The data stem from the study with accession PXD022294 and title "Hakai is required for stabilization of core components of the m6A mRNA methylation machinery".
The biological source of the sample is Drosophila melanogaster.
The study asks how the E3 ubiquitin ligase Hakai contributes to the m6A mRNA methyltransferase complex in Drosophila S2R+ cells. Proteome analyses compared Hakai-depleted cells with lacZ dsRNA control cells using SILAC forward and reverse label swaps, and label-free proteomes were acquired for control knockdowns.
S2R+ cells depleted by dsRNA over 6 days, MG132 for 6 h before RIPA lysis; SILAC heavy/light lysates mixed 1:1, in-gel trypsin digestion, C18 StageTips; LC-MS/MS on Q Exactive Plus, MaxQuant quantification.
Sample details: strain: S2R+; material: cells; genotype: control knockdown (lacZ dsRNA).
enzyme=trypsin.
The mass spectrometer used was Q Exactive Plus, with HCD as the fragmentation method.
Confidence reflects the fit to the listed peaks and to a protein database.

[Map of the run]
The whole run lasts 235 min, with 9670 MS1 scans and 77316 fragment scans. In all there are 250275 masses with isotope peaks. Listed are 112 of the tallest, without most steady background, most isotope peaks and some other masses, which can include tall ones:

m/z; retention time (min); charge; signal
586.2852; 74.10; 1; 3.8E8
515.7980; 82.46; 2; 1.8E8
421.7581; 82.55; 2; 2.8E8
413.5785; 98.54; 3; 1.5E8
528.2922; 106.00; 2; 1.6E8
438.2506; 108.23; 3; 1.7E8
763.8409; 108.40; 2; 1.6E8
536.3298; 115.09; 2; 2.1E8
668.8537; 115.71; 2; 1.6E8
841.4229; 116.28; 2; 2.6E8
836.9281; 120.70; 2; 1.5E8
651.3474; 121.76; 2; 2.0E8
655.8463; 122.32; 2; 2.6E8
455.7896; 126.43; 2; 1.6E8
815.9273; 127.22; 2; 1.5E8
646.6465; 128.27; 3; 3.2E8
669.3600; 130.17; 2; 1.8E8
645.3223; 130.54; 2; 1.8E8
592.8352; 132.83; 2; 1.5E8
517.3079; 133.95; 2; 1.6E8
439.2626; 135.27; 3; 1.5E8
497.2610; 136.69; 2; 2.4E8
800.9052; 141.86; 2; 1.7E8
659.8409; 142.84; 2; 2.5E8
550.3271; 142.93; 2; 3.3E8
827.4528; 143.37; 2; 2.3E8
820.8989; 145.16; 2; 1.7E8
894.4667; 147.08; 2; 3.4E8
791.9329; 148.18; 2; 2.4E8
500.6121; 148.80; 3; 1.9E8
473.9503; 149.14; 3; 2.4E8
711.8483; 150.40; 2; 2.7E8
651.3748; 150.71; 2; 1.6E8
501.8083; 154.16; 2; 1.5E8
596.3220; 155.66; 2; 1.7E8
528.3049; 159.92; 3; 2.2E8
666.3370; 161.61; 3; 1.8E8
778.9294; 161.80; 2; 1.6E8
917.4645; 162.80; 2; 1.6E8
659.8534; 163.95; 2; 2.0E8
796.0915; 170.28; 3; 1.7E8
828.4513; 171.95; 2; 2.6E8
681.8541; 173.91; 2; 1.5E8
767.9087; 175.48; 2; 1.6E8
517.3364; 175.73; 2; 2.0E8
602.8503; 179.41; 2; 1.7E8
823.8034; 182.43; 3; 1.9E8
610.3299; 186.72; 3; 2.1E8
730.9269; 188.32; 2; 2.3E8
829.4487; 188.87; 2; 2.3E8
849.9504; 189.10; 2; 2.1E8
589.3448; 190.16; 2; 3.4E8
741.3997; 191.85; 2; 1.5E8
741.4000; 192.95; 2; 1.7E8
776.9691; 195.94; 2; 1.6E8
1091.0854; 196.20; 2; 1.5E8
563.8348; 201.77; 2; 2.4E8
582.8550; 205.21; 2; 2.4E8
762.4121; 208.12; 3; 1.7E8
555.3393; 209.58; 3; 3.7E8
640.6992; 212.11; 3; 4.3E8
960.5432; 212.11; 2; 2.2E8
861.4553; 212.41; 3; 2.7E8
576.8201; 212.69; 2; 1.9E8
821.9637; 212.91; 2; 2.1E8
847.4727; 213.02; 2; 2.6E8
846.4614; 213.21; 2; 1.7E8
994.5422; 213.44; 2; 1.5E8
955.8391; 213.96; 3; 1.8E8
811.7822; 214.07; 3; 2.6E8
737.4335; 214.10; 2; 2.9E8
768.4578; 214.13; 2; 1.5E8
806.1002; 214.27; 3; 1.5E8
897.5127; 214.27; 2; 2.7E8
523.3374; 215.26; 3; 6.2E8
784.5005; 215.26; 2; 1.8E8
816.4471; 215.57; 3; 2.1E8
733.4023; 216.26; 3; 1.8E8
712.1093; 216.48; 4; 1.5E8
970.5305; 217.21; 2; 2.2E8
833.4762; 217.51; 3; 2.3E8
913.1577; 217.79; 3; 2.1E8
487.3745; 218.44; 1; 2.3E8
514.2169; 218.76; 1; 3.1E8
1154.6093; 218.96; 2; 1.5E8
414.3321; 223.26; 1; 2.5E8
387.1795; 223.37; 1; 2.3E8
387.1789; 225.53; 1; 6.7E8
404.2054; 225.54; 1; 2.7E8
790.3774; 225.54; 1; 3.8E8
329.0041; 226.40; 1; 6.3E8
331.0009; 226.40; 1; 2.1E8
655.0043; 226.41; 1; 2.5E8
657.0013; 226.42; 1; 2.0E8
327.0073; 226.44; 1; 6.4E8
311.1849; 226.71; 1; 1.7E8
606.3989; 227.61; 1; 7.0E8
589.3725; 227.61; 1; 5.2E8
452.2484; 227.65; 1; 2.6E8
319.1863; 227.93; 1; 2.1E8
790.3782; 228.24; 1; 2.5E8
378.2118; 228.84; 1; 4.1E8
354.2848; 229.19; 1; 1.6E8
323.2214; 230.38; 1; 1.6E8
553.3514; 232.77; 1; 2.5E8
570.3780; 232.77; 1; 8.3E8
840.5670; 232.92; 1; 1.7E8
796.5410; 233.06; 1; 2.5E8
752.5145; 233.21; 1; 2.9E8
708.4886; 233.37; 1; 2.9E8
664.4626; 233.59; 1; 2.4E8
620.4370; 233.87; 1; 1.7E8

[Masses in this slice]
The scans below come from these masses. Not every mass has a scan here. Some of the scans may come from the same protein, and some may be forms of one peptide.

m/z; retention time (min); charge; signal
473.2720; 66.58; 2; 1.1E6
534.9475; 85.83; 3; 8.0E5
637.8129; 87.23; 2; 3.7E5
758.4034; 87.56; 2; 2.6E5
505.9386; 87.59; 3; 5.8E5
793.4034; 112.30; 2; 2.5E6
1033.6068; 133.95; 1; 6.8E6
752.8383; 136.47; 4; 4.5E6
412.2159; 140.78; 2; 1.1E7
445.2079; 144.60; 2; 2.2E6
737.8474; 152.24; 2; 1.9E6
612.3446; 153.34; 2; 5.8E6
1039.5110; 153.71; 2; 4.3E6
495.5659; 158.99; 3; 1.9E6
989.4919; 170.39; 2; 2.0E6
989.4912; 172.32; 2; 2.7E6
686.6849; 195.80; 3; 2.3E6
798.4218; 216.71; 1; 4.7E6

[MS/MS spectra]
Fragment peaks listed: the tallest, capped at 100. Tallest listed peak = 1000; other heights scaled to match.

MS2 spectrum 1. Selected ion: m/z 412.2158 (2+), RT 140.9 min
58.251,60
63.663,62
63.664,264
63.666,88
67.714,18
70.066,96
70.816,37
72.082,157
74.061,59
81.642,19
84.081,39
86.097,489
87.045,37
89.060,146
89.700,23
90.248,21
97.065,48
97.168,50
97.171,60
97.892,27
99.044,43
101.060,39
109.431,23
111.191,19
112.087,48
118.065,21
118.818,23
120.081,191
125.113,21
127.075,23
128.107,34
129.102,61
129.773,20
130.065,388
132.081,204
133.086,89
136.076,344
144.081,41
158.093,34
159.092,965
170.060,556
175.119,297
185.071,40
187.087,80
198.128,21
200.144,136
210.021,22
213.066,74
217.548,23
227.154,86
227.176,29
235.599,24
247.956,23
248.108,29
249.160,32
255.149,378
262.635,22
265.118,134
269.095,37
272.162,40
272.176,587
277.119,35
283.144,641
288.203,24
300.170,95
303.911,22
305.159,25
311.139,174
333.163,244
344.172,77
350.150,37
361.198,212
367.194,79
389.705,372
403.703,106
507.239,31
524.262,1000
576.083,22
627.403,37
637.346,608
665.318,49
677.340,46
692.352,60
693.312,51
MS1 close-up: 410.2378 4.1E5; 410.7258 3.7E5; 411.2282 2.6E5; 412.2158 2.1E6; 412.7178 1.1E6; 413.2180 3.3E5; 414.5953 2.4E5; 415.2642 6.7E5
Annotated peaks: no ion series assigned
First choice: unassigned

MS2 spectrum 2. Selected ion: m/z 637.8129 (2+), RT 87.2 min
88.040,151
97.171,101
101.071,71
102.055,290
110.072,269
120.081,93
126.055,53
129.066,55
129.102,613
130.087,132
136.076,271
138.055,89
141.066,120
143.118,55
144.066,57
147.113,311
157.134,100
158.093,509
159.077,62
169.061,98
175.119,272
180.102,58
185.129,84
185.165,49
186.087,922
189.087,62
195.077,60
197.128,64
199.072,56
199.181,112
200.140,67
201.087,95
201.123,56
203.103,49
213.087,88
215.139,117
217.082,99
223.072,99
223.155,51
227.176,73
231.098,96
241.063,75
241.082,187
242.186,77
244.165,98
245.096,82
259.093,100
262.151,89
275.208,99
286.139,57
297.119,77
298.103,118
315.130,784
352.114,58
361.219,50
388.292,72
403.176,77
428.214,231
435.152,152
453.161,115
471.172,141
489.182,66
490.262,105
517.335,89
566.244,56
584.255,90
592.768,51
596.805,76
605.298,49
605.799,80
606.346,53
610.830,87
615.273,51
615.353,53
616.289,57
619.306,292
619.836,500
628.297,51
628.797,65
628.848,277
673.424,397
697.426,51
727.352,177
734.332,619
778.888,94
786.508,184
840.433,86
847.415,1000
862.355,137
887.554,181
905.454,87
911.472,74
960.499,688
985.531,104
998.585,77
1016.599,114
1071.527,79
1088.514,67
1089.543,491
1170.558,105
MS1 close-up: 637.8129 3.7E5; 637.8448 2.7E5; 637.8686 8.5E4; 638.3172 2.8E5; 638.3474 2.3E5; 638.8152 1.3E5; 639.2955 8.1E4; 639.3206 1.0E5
Annotated peaks:
175.119  y1
262.151  y2
361.219  y3
490.262  y4
619.306  y5
734.332  y6
847.415  y7
960.499  y8
1089.543  y9
186.087  b2
315.130  b3
428.214  b4
1071.527  y9-H2O
169.061  b2-NH3
297.119  b3-H2O
298.103  b3-NH3
158.093  a2
199.181  int II-CO
201.087  int AE
227.176  int II
231.098  int EE-CO
241.082  int EE-H2O
259.093  int EE
88.040  Imm-D
102.055  Imm-E
First choice: NAEIIDEEVSR, 0.99
Protein: Phosphatidylinositol 4-kinase alpha (Pi4KIIIalpha, M9PDM4)

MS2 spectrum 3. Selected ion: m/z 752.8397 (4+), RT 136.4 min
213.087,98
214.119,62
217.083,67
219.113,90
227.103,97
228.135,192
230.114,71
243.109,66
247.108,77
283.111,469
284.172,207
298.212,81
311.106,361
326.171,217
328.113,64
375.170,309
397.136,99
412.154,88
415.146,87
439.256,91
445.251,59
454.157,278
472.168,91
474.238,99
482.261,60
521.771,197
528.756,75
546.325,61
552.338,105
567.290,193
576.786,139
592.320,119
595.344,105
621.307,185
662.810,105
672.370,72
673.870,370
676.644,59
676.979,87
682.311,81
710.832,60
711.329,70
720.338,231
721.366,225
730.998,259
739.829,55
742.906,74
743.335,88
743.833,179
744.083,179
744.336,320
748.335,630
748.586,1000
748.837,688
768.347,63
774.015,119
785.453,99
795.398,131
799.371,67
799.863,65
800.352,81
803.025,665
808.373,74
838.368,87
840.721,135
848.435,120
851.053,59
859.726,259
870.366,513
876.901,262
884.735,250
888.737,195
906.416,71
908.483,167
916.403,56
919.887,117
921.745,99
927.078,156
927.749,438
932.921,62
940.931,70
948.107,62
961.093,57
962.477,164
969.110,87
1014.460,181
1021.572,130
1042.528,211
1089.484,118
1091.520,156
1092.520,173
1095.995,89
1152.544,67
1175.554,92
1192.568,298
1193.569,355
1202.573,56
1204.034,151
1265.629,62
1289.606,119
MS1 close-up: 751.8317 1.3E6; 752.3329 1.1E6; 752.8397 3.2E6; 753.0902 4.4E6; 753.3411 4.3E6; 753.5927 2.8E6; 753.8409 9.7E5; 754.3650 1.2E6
Annotated peaks:
445.251  y4
592.320  y5
721.366  y6
576.786  y10++
662.810  y12++
744.336  y13++
808.373  y14++
876.901  y15++
940.931  y16++
1014.460  y17++
676.644  y17+++
1095.995  y18++
730.998  y18+++
774.015  y19+++
1204.034  y20++
803.025  y20+++
840.721  y21+++
859.726  y22+++
888.737  y23+++
927.078  y24+++
230.114  b2
799.371  y14-H2O++
799.863  y14-NH3++
213.087  b2-NH3
328.113  b3-NH3
415.146  b4-NH3
472.168  b5-NH3
919.887  b16-H2O++
748.335  p-H2O++++
748.586  p-NH3++++
676.979  y17+++ 13C
748.837  p-NH3++++ 13C
First choice: QTDSGLSEYFQHQYGDESSKEFQAAR, 0.99
Protein: Phosphatidylinositol 4-kinase alpha (Pi4KIIIalpha, M9PDM4)

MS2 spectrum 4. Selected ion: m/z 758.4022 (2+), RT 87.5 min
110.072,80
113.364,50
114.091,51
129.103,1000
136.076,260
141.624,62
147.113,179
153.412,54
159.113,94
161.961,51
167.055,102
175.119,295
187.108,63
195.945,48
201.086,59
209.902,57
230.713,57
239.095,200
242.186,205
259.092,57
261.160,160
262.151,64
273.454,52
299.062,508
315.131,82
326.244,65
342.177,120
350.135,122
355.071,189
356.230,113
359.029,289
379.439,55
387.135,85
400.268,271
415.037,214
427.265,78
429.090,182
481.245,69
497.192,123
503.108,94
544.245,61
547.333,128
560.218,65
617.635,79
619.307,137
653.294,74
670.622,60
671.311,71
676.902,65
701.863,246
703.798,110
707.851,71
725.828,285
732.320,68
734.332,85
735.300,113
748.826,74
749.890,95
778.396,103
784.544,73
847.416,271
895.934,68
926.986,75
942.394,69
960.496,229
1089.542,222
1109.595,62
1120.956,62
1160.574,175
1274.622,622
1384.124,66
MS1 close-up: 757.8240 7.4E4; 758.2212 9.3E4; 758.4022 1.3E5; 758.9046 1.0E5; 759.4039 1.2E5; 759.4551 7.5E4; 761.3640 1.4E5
Compared with scan 2, this peptide measures about 241.18 Da heavier. The peaks in common include scan 2's y1, y2, y5, y6, y7, y8 and y9. Shifted by that mass: that scan's b2 to 427.265 (b4 here).
Annotated peaks:
175.119  y1
262.151  y2
619.307  y5
734.332  y6
847.416  y7
960.496  y8
1089.542  y9
1160.574  y10
1274.622  y11
701.863  y12++
242.186  b2
356.230  b3
427.265  b4
749.890  p-NH3++
315.131  int NAE
First choice: IKNAEIIDEEVSR, 0.99
Protein: Phosphatidylinositol 4-kinase alpha (Pi4KIIIalpha, M9PDM4)

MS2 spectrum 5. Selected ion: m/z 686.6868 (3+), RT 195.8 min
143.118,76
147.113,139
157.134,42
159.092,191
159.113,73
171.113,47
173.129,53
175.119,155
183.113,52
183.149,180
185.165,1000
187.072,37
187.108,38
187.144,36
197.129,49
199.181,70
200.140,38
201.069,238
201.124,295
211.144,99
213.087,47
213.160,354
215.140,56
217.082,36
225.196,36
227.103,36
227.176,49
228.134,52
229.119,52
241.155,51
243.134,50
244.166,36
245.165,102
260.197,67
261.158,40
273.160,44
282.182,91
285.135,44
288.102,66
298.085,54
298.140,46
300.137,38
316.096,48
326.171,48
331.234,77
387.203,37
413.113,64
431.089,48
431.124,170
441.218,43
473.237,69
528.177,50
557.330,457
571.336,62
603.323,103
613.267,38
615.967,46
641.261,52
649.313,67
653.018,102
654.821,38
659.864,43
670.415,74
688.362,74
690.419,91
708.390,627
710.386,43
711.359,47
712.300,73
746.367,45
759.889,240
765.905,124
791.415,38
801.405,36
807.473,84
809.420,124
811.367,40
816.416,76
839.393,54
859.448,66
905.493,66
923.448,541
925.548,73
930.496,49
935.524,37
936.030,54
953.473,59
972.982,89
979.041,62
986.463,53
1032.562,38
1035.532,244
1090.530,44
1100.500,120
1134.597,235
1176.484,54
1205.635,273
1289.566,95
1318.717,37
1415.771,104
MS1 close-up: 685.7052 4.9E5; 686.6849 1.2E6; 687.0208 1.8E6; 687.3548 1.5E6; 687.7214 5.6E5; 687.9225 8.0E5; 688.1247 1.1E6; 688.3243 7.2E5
Annotated peaks:
147.113  y1
260.197  y2
331.234  y3
557.330  y5
670.415  y6
807.473  y7
1035.532  y8
1134.597  y9
1205.635  y10
603.323  y10++
1318.717  y11
659.864  y11++
1415.771  y12
708.390  y12++
765.905  y13++
809.420  y14++
923.448  y15++
615.967  y15+++
972.982  y16++
213.160  b2
441.218  b3
185.165  a2
143.118  int AV-CO
171.113  int AV
183.149  int PI-CO
211.144  int PI
213.087  int DP
227.103  int PE
282.182  int PIA
288.102  int C[+125.0477]S-CO
298.085  int C[+125.0477]S-H2O
298.140  int PEA
316.096  int C[+125.0477]S
326.171  int DPI
413.113  int C[+125.0477]SD-H2O
431.124  int C[+125.0477]SD
528.177  int C[+125.0477]SDP
746.367  int PIAVC[+125.0477]H
First choice: LVC[+125.0477]SDPIAVC[+125.0477]HIPEALK, 0.99
Protein: Phosphatidylinositol 4-kinase alpha (Pi4KIIIalpha, M9PDM4)

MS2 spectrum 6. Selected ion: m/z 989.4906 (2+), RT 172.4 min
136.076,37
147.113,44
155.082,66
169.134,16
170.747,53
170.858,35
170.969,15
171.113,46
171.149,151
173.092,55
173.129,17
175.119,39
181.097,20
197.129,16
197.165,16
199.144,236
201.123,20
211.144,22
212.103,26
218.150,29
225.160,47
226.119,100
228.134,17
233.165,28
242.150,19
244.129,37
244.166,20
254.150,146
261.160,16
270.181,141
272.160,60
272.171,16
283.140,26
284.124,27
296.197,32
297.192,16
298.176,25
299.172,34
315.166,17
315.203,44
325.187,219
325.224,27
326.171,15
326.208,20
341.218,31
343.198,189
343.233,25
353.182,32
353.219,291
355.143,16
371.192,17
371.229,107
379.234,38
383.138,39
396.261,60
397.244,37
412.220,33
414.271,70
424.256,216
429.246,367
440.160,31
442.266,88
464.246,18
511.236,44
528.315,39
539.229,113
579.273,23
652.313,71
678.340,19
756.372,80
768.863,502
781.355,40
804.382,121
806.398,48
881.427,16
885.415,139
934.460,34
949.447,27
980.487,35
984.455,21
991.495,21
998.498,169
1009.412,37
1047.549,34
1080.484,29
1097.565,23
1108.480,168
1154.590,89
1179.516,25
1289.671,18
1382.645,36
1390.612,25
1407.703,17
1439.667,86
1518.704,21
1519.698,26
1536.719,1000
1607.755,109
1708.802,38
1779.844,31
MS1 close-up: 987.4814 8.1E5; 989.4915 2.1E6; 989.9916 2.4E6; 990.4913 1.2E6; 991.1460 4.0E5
Annotated peaks:
147.113  y1
218.150  y2
429.246  y4
528.315  y5
756.372  y6
885.415  y7
998.498  y8
1097.565  y9
1154.590  y10
1382.645  y11
1439.667  y12
1536.719  y13
768.863  y13++
1607.755  y14
804.382  y14++
1708.802  y15
1779.844  y16
199.144  b2
270.181  b3
371.229  b4
442.266  b5
881.427  b9
980.487  b10
201.123  y2-NH3
315.166  y3-NH3
412.220  y4-NH3
1518.704  y13-H2O
1519.698  y13-NH3
353.219  b4-H2O
424.256  b5-H2O
171.149  a2
343.233  a4
414.271  a5
155.082  int PG
169.134  int VP-CO
171.113  int VA
173.092  int AT
197.129  int VP
212.103  int PN
226.119  int APG
244.129  int ATA
254.150  int VAT-H2O
272.160  int VAT
283.140  int PNA
343.198  int VATA
383.138  int PGC[+125.0477]
440.160  int PGC[+125.0477]G
539.229  int C[+125.0477]VPN
652.313  int PGC[+125.0477]GVI
First choice: VVATAPGC[+125.0477]GVIEC[+125.0477]VPNAK, 0.98
Protein: Phosphatidylinositol 4-kinase alpha (Pi4KIIIalpha, M9PDM4)

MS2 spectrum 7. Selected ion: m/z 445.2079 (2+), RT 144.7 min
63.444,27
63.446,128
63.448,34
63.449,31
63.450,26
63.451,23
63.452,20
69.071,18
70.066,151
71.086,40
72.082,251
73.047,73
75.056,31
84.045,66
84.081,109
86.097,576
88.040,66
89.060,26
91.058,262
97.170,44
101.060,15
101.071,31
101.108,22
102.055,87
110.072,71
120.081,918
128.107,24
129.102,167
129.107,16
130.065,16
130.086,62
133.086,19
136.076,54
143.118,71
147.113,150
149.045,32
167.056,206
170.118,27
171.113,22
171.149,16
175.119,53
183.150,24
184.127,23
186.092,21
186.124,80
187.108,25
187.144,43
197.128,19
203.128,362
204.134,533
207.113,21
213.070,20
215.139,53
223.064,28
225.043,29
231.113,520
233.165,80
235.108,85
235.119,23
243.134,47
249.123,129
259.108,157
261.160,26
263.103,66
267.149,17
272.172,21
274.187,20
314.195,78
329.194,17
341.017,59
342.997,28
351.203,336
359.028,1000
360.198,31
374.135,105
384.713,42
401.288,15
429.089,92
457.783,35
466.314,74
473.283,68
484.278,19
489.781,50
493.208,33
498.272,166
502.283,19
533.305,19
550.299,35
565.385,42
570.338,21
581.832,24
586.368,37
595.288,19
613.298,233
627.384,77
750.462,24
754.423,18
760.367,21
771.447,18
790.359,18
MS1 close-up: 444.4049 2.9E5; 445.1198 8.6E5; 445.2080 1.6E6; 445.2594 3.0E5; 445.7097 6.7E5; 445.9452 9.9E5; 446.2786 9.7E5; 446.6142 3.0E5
Annotated peaks:
147.113  y1
204.134  y2
351.203  y3
498.272  y4
613.298  y5
760.367  y6
129.102  y1-H2O
130.086  y1-NH3
186.124  y2-H2O
187.108  y2-NH3
595.288  y5-H2O
259.108  b2-H2O
374.135  b3-H2O
102.055  a1
249.123  a2
84.045  Imm-E-H2O
84.081  Imm-K-NH3
88.040  Imm-D
101.108  Imm-K
120.081  Imm-F
First choice: EFDFFGK, 0.99
Protein: Phosphatidylinositol 4-kinase alpha (Pi4KIIIalpha, M9PDM4)

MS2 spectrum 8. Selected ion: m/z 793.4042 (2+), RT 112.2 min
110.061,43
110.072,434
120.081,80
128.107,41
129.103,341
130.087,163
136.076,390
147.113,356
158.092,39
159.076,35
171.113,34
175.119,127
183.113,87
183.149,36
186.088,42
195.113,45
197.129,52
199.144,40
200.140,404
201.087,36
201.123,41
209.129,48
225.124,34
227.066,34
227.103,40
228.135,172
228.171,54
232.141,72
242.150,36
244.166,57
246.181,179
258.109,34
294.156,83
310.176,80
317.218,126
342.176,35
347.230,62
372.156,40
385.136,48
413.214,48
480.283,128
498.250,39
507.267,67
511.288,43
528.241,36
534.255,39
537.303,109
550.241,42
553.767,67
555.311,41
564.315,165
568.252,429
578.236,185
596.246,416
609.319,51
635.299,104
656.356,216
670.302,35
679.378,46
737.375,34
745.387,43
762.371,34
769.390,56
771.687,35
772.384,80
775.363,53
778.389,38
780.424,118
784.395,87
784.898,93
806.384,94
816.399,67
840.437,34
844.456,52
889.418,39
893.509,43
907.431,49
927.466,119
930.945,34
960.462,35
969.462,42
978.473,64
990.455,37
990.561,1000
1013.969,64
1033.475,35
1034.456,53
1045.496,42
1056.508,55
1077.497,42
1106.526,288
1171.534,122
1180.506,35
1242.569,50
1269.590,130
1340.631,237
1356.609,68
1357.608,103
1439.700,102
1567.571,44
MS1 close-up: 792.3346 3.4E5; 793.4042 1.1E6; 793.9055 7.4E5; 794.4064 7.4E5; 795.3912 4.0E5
Annotated peaks:
147.113  y1
246.181  y2
317.218  y3
480.283  y4
679.378  y6
780.424  y7
893.509  y8
990.561  y9
564.315  y10++
656.356  y12++
372.156  b3
596.246  b5
806.384  b7
907.431  b8
978.473  b9
1106.526  b10
553.767  b10++
1269.590  b11
635.299  b11++
1340.631  b12
1439.700  b13
129.103  y1-H2O
130.087  y1-NH3
228.171  y2-H2O
555.311  y10-H2O++
578.236  b5-H2O
889.418  b8-H2O
960.462  b9-H2O
568.252  a5
778.389  a7
784.395  p-H2O++
784.898  p-NH3++
171.113  int AV
511.288  int PLTAQ
110.072  Imm-H
136.076  Imm-Y
First choice: [-17.0265]-QYPSHPLTAQYAVK, 0.99
Protein: Phosphatidylinositol 4-kinase alpha (Pi4KIIIalpha, M9PDM4)

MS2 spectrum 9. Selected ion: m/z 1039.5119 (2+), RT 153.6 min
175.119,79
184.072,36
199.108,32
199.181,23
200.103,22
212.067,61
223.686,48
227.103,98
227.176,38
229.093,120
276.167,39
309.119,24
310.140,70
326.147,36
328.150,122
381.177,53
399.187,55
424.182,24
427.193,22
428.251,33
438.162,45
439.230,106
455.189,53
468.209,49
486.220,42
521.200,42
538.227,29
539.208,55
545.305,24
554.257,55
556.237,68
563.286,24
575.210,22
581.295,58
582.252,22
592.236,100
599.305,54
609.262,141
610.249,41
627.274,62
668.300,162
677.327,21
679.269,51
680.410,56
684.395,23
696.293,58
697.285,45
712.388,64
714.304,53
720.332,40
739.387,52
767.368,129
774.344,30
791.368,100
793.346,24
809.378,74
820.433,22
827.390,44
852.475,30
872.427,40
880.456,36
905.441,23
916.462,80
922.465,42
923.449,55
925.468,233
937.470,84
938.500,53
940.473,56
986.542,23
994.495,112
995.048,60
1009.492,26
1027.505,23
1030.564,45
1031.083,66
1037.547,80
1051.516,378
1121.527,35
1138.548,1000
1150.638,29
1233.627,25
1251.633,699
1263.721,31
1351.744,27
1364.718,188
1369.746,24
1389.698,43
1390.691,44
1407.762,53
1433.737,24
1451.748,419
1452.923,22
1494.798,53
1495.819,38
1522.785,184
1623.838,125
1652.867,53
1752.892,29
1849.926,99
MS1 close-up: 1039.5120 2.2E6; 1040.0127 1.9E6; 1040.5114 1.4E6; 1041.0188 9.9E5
Annotated peaks:
175.119  y1
276.167  y2
439.230  y3
554.257  y4
668.300  y5
767.368  y6
880.456  y7
937.470  y8
994.495  y9
1051.516  y10
1138.548  y11
1251.633  y12
1364.718  y13
1451.748  y14
1522.785  y15
1623.838  y16
1752.892  y17
1849.926  y18
925.468  y18++
229.093  b2
326.147  b3
455.189  b4
556.237  b5
627.274  b6
714.304  b7
827.390  b8
940.473  b9
1027.505  b10
1121.527  y11-NH3
1233.627  y12-H2O
1433.737  y14-H2O
916.462  y18-H2O++
212.067  b2-NH3
309.119  b3-NH3
438.162  b4-NH3
538.227  b5-H2O
539.208  b5-NH3
609.262  b6-H2O
610.249  b6-NH3
696.293  b7-H2O
697.285  b7-NH3
809.378  b8-H2O
922.465  b9-H2O
923.449  b9-NH3
1009.492  b10-H2O
427.193  a4
199.108  int PE-CO
199.181  int LI-CO
227.103  int PE
227.176  int LI
310.140  int PET-H2O
328.150  int PET
399.187  int PETA
486.220  int PETAS
599.305  int PETASL
First choice: NNPETASLISGGGLVNDYTR, 0.99
Protein: Phosphatidylinositol 4-kinase alpha (Pi4KIIIalpha, M9PDM4)

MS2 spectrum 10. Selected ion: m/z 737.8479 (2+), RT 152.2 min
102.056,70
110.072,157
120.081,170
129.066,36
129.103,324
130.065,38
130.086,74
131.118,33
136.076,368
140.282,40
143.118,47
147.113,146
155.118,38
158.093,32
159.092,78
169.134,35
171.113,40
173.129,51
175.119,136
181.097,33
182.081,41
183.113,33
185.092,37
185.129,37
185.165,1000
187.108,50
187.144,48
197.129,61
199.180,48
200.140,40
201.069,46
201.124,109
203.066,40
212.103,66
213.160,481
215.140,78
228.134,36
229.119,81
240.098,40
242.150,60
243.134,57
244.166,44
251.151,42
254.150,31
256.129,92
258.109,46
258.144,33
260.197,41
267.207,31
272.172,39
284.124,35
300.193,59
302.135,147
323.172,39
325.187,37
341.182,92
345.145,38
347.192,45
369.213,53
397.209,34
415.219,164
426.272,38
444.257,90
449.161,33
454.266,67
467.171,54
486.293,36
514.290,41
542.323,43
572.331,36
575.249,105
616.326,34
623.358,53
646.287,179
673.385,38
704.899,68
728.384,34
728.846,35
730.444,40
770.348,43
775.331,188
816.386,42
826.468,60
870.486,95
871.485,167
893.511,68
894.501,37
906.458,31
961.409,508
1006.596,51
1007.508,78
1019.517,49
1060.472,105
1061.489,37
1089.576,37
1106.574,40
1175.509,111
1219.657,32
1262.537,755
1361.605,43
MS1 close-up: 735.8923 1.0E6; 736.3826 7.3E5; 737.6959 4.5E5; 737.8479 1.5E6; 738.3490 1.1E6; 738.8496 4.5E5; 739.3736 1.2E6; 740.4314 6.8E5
Annotated peaks:
147.113  y1
347.192  y3
575.249  y4
646.287  y5
775.331  y6
961.409  y7
1060.472  y8
1175.509  y9
1262.537  y10
1361.605  y11
213.160  b2
300.193  b3
415.219  b4
514.290  b5
129.103  y1-H2O
130.086  y1-NH3
258.144  y2-H2O
397.209  b4-H2O
185.165  a2
486.293  a5
728.846  p-H2O++
187.108  int VS
203.066  int SD
284.124  int VSD-H2O
302.135  int VSD
102.056  Imm-E
159.092  Imm-W
First choice: LVSDVWEAC[+125.0477]AEK, 0.99
Protein: Phosphatidylinositol 4-kinase alpha (Pi4KIIIalpha, M9PDM4)

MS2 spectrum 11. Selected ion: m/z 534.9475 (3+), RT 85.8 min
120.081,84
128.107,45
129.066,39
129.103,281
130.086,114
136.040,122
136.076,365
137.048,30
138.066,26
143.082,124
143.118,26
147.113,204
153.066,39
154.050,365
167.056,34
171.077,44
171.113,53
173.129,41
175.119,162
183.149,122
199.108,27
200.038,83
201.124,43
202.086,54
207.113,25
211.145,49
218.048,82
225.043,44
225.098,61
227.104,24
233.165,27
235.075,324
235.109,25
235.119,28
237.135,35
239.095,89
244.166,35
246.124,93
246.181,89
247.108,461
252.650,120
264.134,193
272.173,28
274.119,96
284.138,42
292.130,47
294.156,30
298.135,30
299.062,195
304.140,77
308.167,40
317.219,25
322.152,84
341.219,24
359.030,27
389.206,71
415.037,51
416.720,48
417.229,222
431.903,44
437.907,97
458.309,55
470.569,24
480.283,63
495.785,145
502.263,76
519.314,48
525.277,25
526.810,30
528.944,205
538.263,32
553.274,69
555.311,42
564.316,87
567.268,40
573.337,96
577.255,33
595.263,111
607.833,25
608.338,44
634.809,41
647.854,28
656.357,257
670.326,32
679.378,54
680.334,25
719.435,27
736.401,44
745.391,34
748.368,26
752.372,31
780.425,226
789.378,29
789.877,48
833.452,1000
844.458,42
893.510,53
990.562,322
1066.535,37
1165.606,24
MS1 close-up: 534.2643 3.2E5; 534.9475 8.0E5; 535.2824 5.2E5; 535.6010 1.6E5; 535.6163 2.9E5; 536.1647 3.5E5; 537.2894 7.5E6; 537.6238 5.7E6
Compared with scan 8, the neutral mass is about 17.03 Da heavier. Shared peaks include scan 8's y3, y4, y6, y7, y8, y9, y10++ and y12++.
Annotated peaks:
147.113  y1
246.181  y2
317.219  y3
480.283  y4
608.338  y5
679.378  y6
780.425  y7
893.510  y8
990.562  y9
495.785  y9++
564.316  y10++
607.833  y11++
656.357  y12++
437.907  y12+++
292.130  b2
129.103  y1-H2O
130.086  y1-NH3
555.311  y10-H2O++
274.119  b2-H2O
595.263  b5-H2O
298.135  b5-H2O++
553.274  b10-H2O++
634.809  b11-H2O++
670.326  b12-H2O++
264.134  a2
528.944  p-H2O+++
304.140  int PSH-H2O
322.152  int PSH
136.076  Imm-Y
First choice: QYPSHPLTAQYAVK, 0.99
Protein: Phosphatidylinositol 4-kinase alpha (Pi4KIIIalpha, M9PDM4)

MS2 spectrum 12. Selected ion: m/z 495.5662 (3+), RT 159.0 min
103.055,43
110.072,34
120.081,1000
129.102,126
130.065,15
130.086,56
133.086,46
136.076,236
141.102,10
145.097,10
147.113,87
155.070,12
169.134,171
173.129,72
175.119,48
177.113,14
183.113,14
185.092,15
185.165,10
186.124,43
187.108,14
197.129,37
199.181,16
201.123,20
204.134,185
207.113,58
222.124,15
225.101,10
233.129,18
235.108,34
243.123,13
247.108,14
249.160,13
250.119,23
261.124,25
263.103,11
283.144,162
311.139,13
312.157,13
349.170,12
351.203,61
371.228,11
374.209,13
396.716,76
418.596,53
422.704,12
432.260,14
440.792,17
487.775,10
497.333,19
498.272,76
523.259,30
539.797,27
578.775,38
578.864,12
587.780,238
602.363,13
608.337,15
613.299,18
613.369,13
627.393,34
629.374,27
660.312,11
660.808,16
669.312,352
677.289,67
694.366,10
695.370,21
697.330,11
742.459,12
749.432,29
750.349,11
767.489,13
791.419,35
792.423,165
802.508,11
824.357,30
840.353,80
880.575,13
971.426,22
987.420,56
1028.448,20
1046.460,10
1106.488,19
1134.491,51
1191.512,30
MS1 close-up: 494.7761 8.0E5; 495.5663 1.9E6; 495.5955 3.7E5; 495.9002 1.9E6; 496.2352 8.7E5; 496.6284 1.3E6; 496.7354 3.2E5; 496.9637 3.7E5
Relative to scan 7, the neutral mass is about 595.28 Da heavier. Shared peaks include scan 7's y1, y2, y3, y4 and y5.
Annotated peaks:
147.113  y1
204.134  y2
351.203  y3
498.272  y4
613.299  y5
523.259  y8++
587.780  y9++
669.312  y10++
311.139  b2
987.420  b7
1134.491  b8
129.102  y1-H2O
130.086  y1-NH3
186.124  y2-H2O
187.108  y2-NH3
578.775  y9-H2O++
660.312  y10-H2O++
283.144  a2
1106.488  a8
235.108  int FD-CO
263.103  int FD
120.081  Imm-F
136.076  Imm-Y
660.808  y10-H2O++ 13C
First choice: FYEREFDFFGK, 0.99
Protein: Phosphatidylinositol 4-kinase alpha (Pi4KIIIalpha, M9PDM4)

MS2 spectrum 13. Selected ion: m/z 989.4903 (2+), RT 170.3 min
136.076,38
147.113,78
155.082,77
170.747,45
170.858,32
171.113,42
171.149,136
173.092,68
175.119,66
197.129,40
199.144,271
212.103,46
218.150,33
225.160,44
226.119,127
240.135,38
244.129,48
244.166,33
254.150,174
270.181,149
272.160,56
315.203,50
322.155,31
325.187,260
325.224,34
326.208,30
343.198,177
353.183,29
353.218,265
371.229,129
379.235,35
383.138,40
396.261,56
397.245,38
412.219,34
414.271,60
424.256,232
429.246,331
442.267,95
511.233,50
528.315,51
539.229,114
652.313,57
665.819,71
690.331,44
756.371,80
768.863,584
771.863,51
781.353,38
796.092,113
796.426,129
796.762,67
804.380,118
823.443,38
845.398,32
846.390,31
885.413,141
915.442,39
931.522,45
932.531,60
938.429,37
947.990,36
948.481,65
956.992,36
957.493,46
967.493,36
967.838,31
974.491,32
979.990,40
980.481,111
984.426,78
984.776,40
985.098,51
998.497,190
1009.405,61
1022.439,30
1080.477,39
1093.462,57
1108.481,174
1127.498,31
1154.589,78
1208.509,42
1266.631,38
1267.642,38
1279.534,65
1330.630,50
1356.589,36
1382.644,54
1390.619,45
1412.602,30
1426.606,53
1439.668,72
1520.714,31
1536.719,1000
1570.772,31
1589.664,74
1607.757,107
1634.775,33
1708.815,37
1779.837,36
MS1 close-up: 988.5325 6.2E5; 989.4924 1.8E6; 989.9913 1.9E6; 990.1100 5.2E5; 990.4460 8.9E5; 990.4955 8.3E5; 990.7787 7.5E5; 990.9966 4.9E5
Same precursor as scan 6, but 2 min earlier. Shared peaks include that scan's y11, y12, y13, y13++, y14, y14++, y15 and y16.
Annotated peaks:
147.113  y1
218.150  y2
429.246  y4
528.315  y5
756.371  y6
885.413  y7
998.497  y8
1154.589  y10
1382.644  y11
1439.668  y12
1536.719  y13
768.863  y13++
1607.757  y14
804.380  y14++
1708.815  y15
1779.837  y16
199.144  b2
270.181  b3
371.229  b4
442.267  b5
980.481  b10
412.219  y4-NH3
846.390  y15-NH3++
353.218  b4-H2O
424.256  b5-H2O
171.149  a2
414.271  a5
155.082  int PG
171.113  int VA
173.092  int AT
197.129  int VP
212.103  int PN
226.119  int APG
244.129  int ATA
254.150  int VAT-H2O
272.160  int VAT
343.198  int VATA
383.138  int PGC[+125.0477]
539.229  int C[+125.0477]VPN
652.313  int PGC[+125.0477]GVI
First choice: VVATAPGC[+125.0477]GVIEC[+125.0477]VPNAK, 0.99
Protein: Phosphatidylinositol 4-kinase alpha (Pi4KIIIalpha, M9PDM4)

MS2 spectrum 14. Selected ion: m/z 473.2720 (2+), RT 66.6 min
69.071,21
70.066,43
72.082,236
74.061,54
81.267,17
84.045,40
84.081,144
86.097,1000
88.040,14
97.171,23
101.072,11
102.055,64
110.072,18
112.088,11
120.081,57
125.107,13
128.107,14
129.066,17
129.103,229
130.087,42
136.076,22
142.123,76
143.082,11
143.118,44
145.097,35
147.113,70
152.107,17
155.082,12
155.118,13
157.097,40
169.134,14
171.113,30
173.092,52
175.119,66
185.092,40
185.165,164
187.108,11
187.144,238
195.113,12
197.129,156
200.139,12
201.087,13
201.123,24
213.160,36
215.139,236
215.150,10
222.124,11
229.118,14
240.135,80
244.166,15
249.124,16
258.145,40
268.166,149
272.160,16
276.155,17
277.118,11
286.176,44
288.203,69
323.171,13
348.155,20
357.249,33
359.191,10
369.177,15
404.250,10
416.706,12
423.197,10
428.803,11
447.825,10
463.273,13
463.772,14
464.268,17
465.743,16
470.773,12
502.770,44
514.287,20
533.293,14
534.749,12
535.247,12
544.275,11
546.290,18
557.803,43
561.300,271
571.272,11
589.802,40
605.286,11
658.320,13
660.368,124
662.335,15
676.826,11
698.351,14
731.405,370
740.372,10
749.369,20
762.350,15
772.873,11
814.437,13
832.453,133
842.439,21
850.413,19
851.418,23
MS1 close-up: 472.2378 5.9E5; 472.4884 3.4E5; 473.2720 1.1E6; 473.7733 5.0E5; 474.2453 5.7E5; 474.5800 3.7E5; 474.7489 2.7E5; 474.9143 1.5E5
Annotated peaks:
175.119  y1
288.203  y2
561.300  y5
660.368  y6
731.405  y7
832.453  y8
215.139  b2
286.176  b3
544.275  y5-NH3
814.437  y8-H2O
197.129  b2-H2O
268.166  b3-H2O
187.144  a2
464.268  p-H2O++
143.118  int AV-CO
145.097  int TA-CO
155.082  int TA-H2O
171.113  int AV
173.092  int TA
187.108  int VS
240.135  int AVS-H2O
258.145  int AVS
272.160  int TAV
359.191  int TAVS
72.082  Imm-V
74.061  Imm-T
84.045  Imm-E-H2O
86.097  Imm-L/I
102.055  Imm-E
112.088  Imm-R-NH3
First choice: ITAVSGEIR, 0.90
Protein: Phosphatidylinositol 4-kinase alpha (Pi4KIIIalpha, M9PDM4)
Probable co-eluting peptide: LVEKFEAAM[+15.9949]TSEEKEK (4+, m/z 471.99): y1 147.113, b2 213.160, y2 276.155, y3 404.250, y4 533.293, y5 662.335, y6 749.369, y7 850.413

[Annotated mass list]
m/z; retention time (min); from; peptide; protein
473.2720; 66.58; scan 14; ITAVSGEIR; Pi4KIIIalpha
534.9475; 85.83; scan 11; QYPSHPLTAQYAVK; Pi4KIIIalpha
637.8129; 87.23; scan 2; NAEIIDEEVSR; Pi4KIIIalpha
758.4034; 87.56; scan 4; IKNAEIIDEEVSR; Pi4KIIIalpha
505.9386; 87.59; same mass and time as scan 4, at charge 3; IKNAEIIDEEVSR; Pi4KIIIalpha
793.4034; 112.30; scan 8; [-17.0265]-QYPSHPLTAQYAVK; Pi4KIIIalpha
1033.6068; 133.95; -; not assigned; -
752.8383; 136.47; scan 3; QTDSGLSEYFQHQYGDESSKEFQAAR; Pi4KIIIalpha
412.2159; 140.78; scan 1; not assigned; -
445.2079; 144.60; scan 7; EFDFFGK; Pi4KIIIalpha
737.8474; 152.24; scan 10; LVSDVWEAC[+125.0477]AEK; Pi4KIIIalpha
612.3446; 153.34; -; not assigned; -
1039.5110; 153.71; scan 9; NNPETASLISGGGLVNDYTR; Pi4KIIIalpha
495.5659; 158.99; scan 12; FYEREFDFFGK; Pi4KIIIalpha
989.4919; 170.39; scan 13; VVATAPGC[+125.0477]GVIEC[+125.0477]VPNAK; Pi4KIIIalpha
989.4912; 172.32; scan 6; VVATAPGC[+125.0477]GVIEC[+125.0477]VPNAK; Pi4KIIIalpha
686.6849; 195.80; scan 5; LVC[+125.0477]SDPIAVC[+125.0477]HIPEALK; Pi4KIIIalpha
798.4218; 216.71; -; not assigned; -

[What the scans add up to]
- Scans 2, 3, 4, 5, 6, 7, 8, 9, 10, 11, 12, 13 and 14: 11 peptides of Phosphatidylinositol 4-kinase alpha (Pi4KIIIalpha, M9PDM4). These scans cover residues 1197-1208, 1467-1486, 1615-1644, 1680-1693, 1783-1802, 1938-1955 and 1963-1988 of its 2154 residues.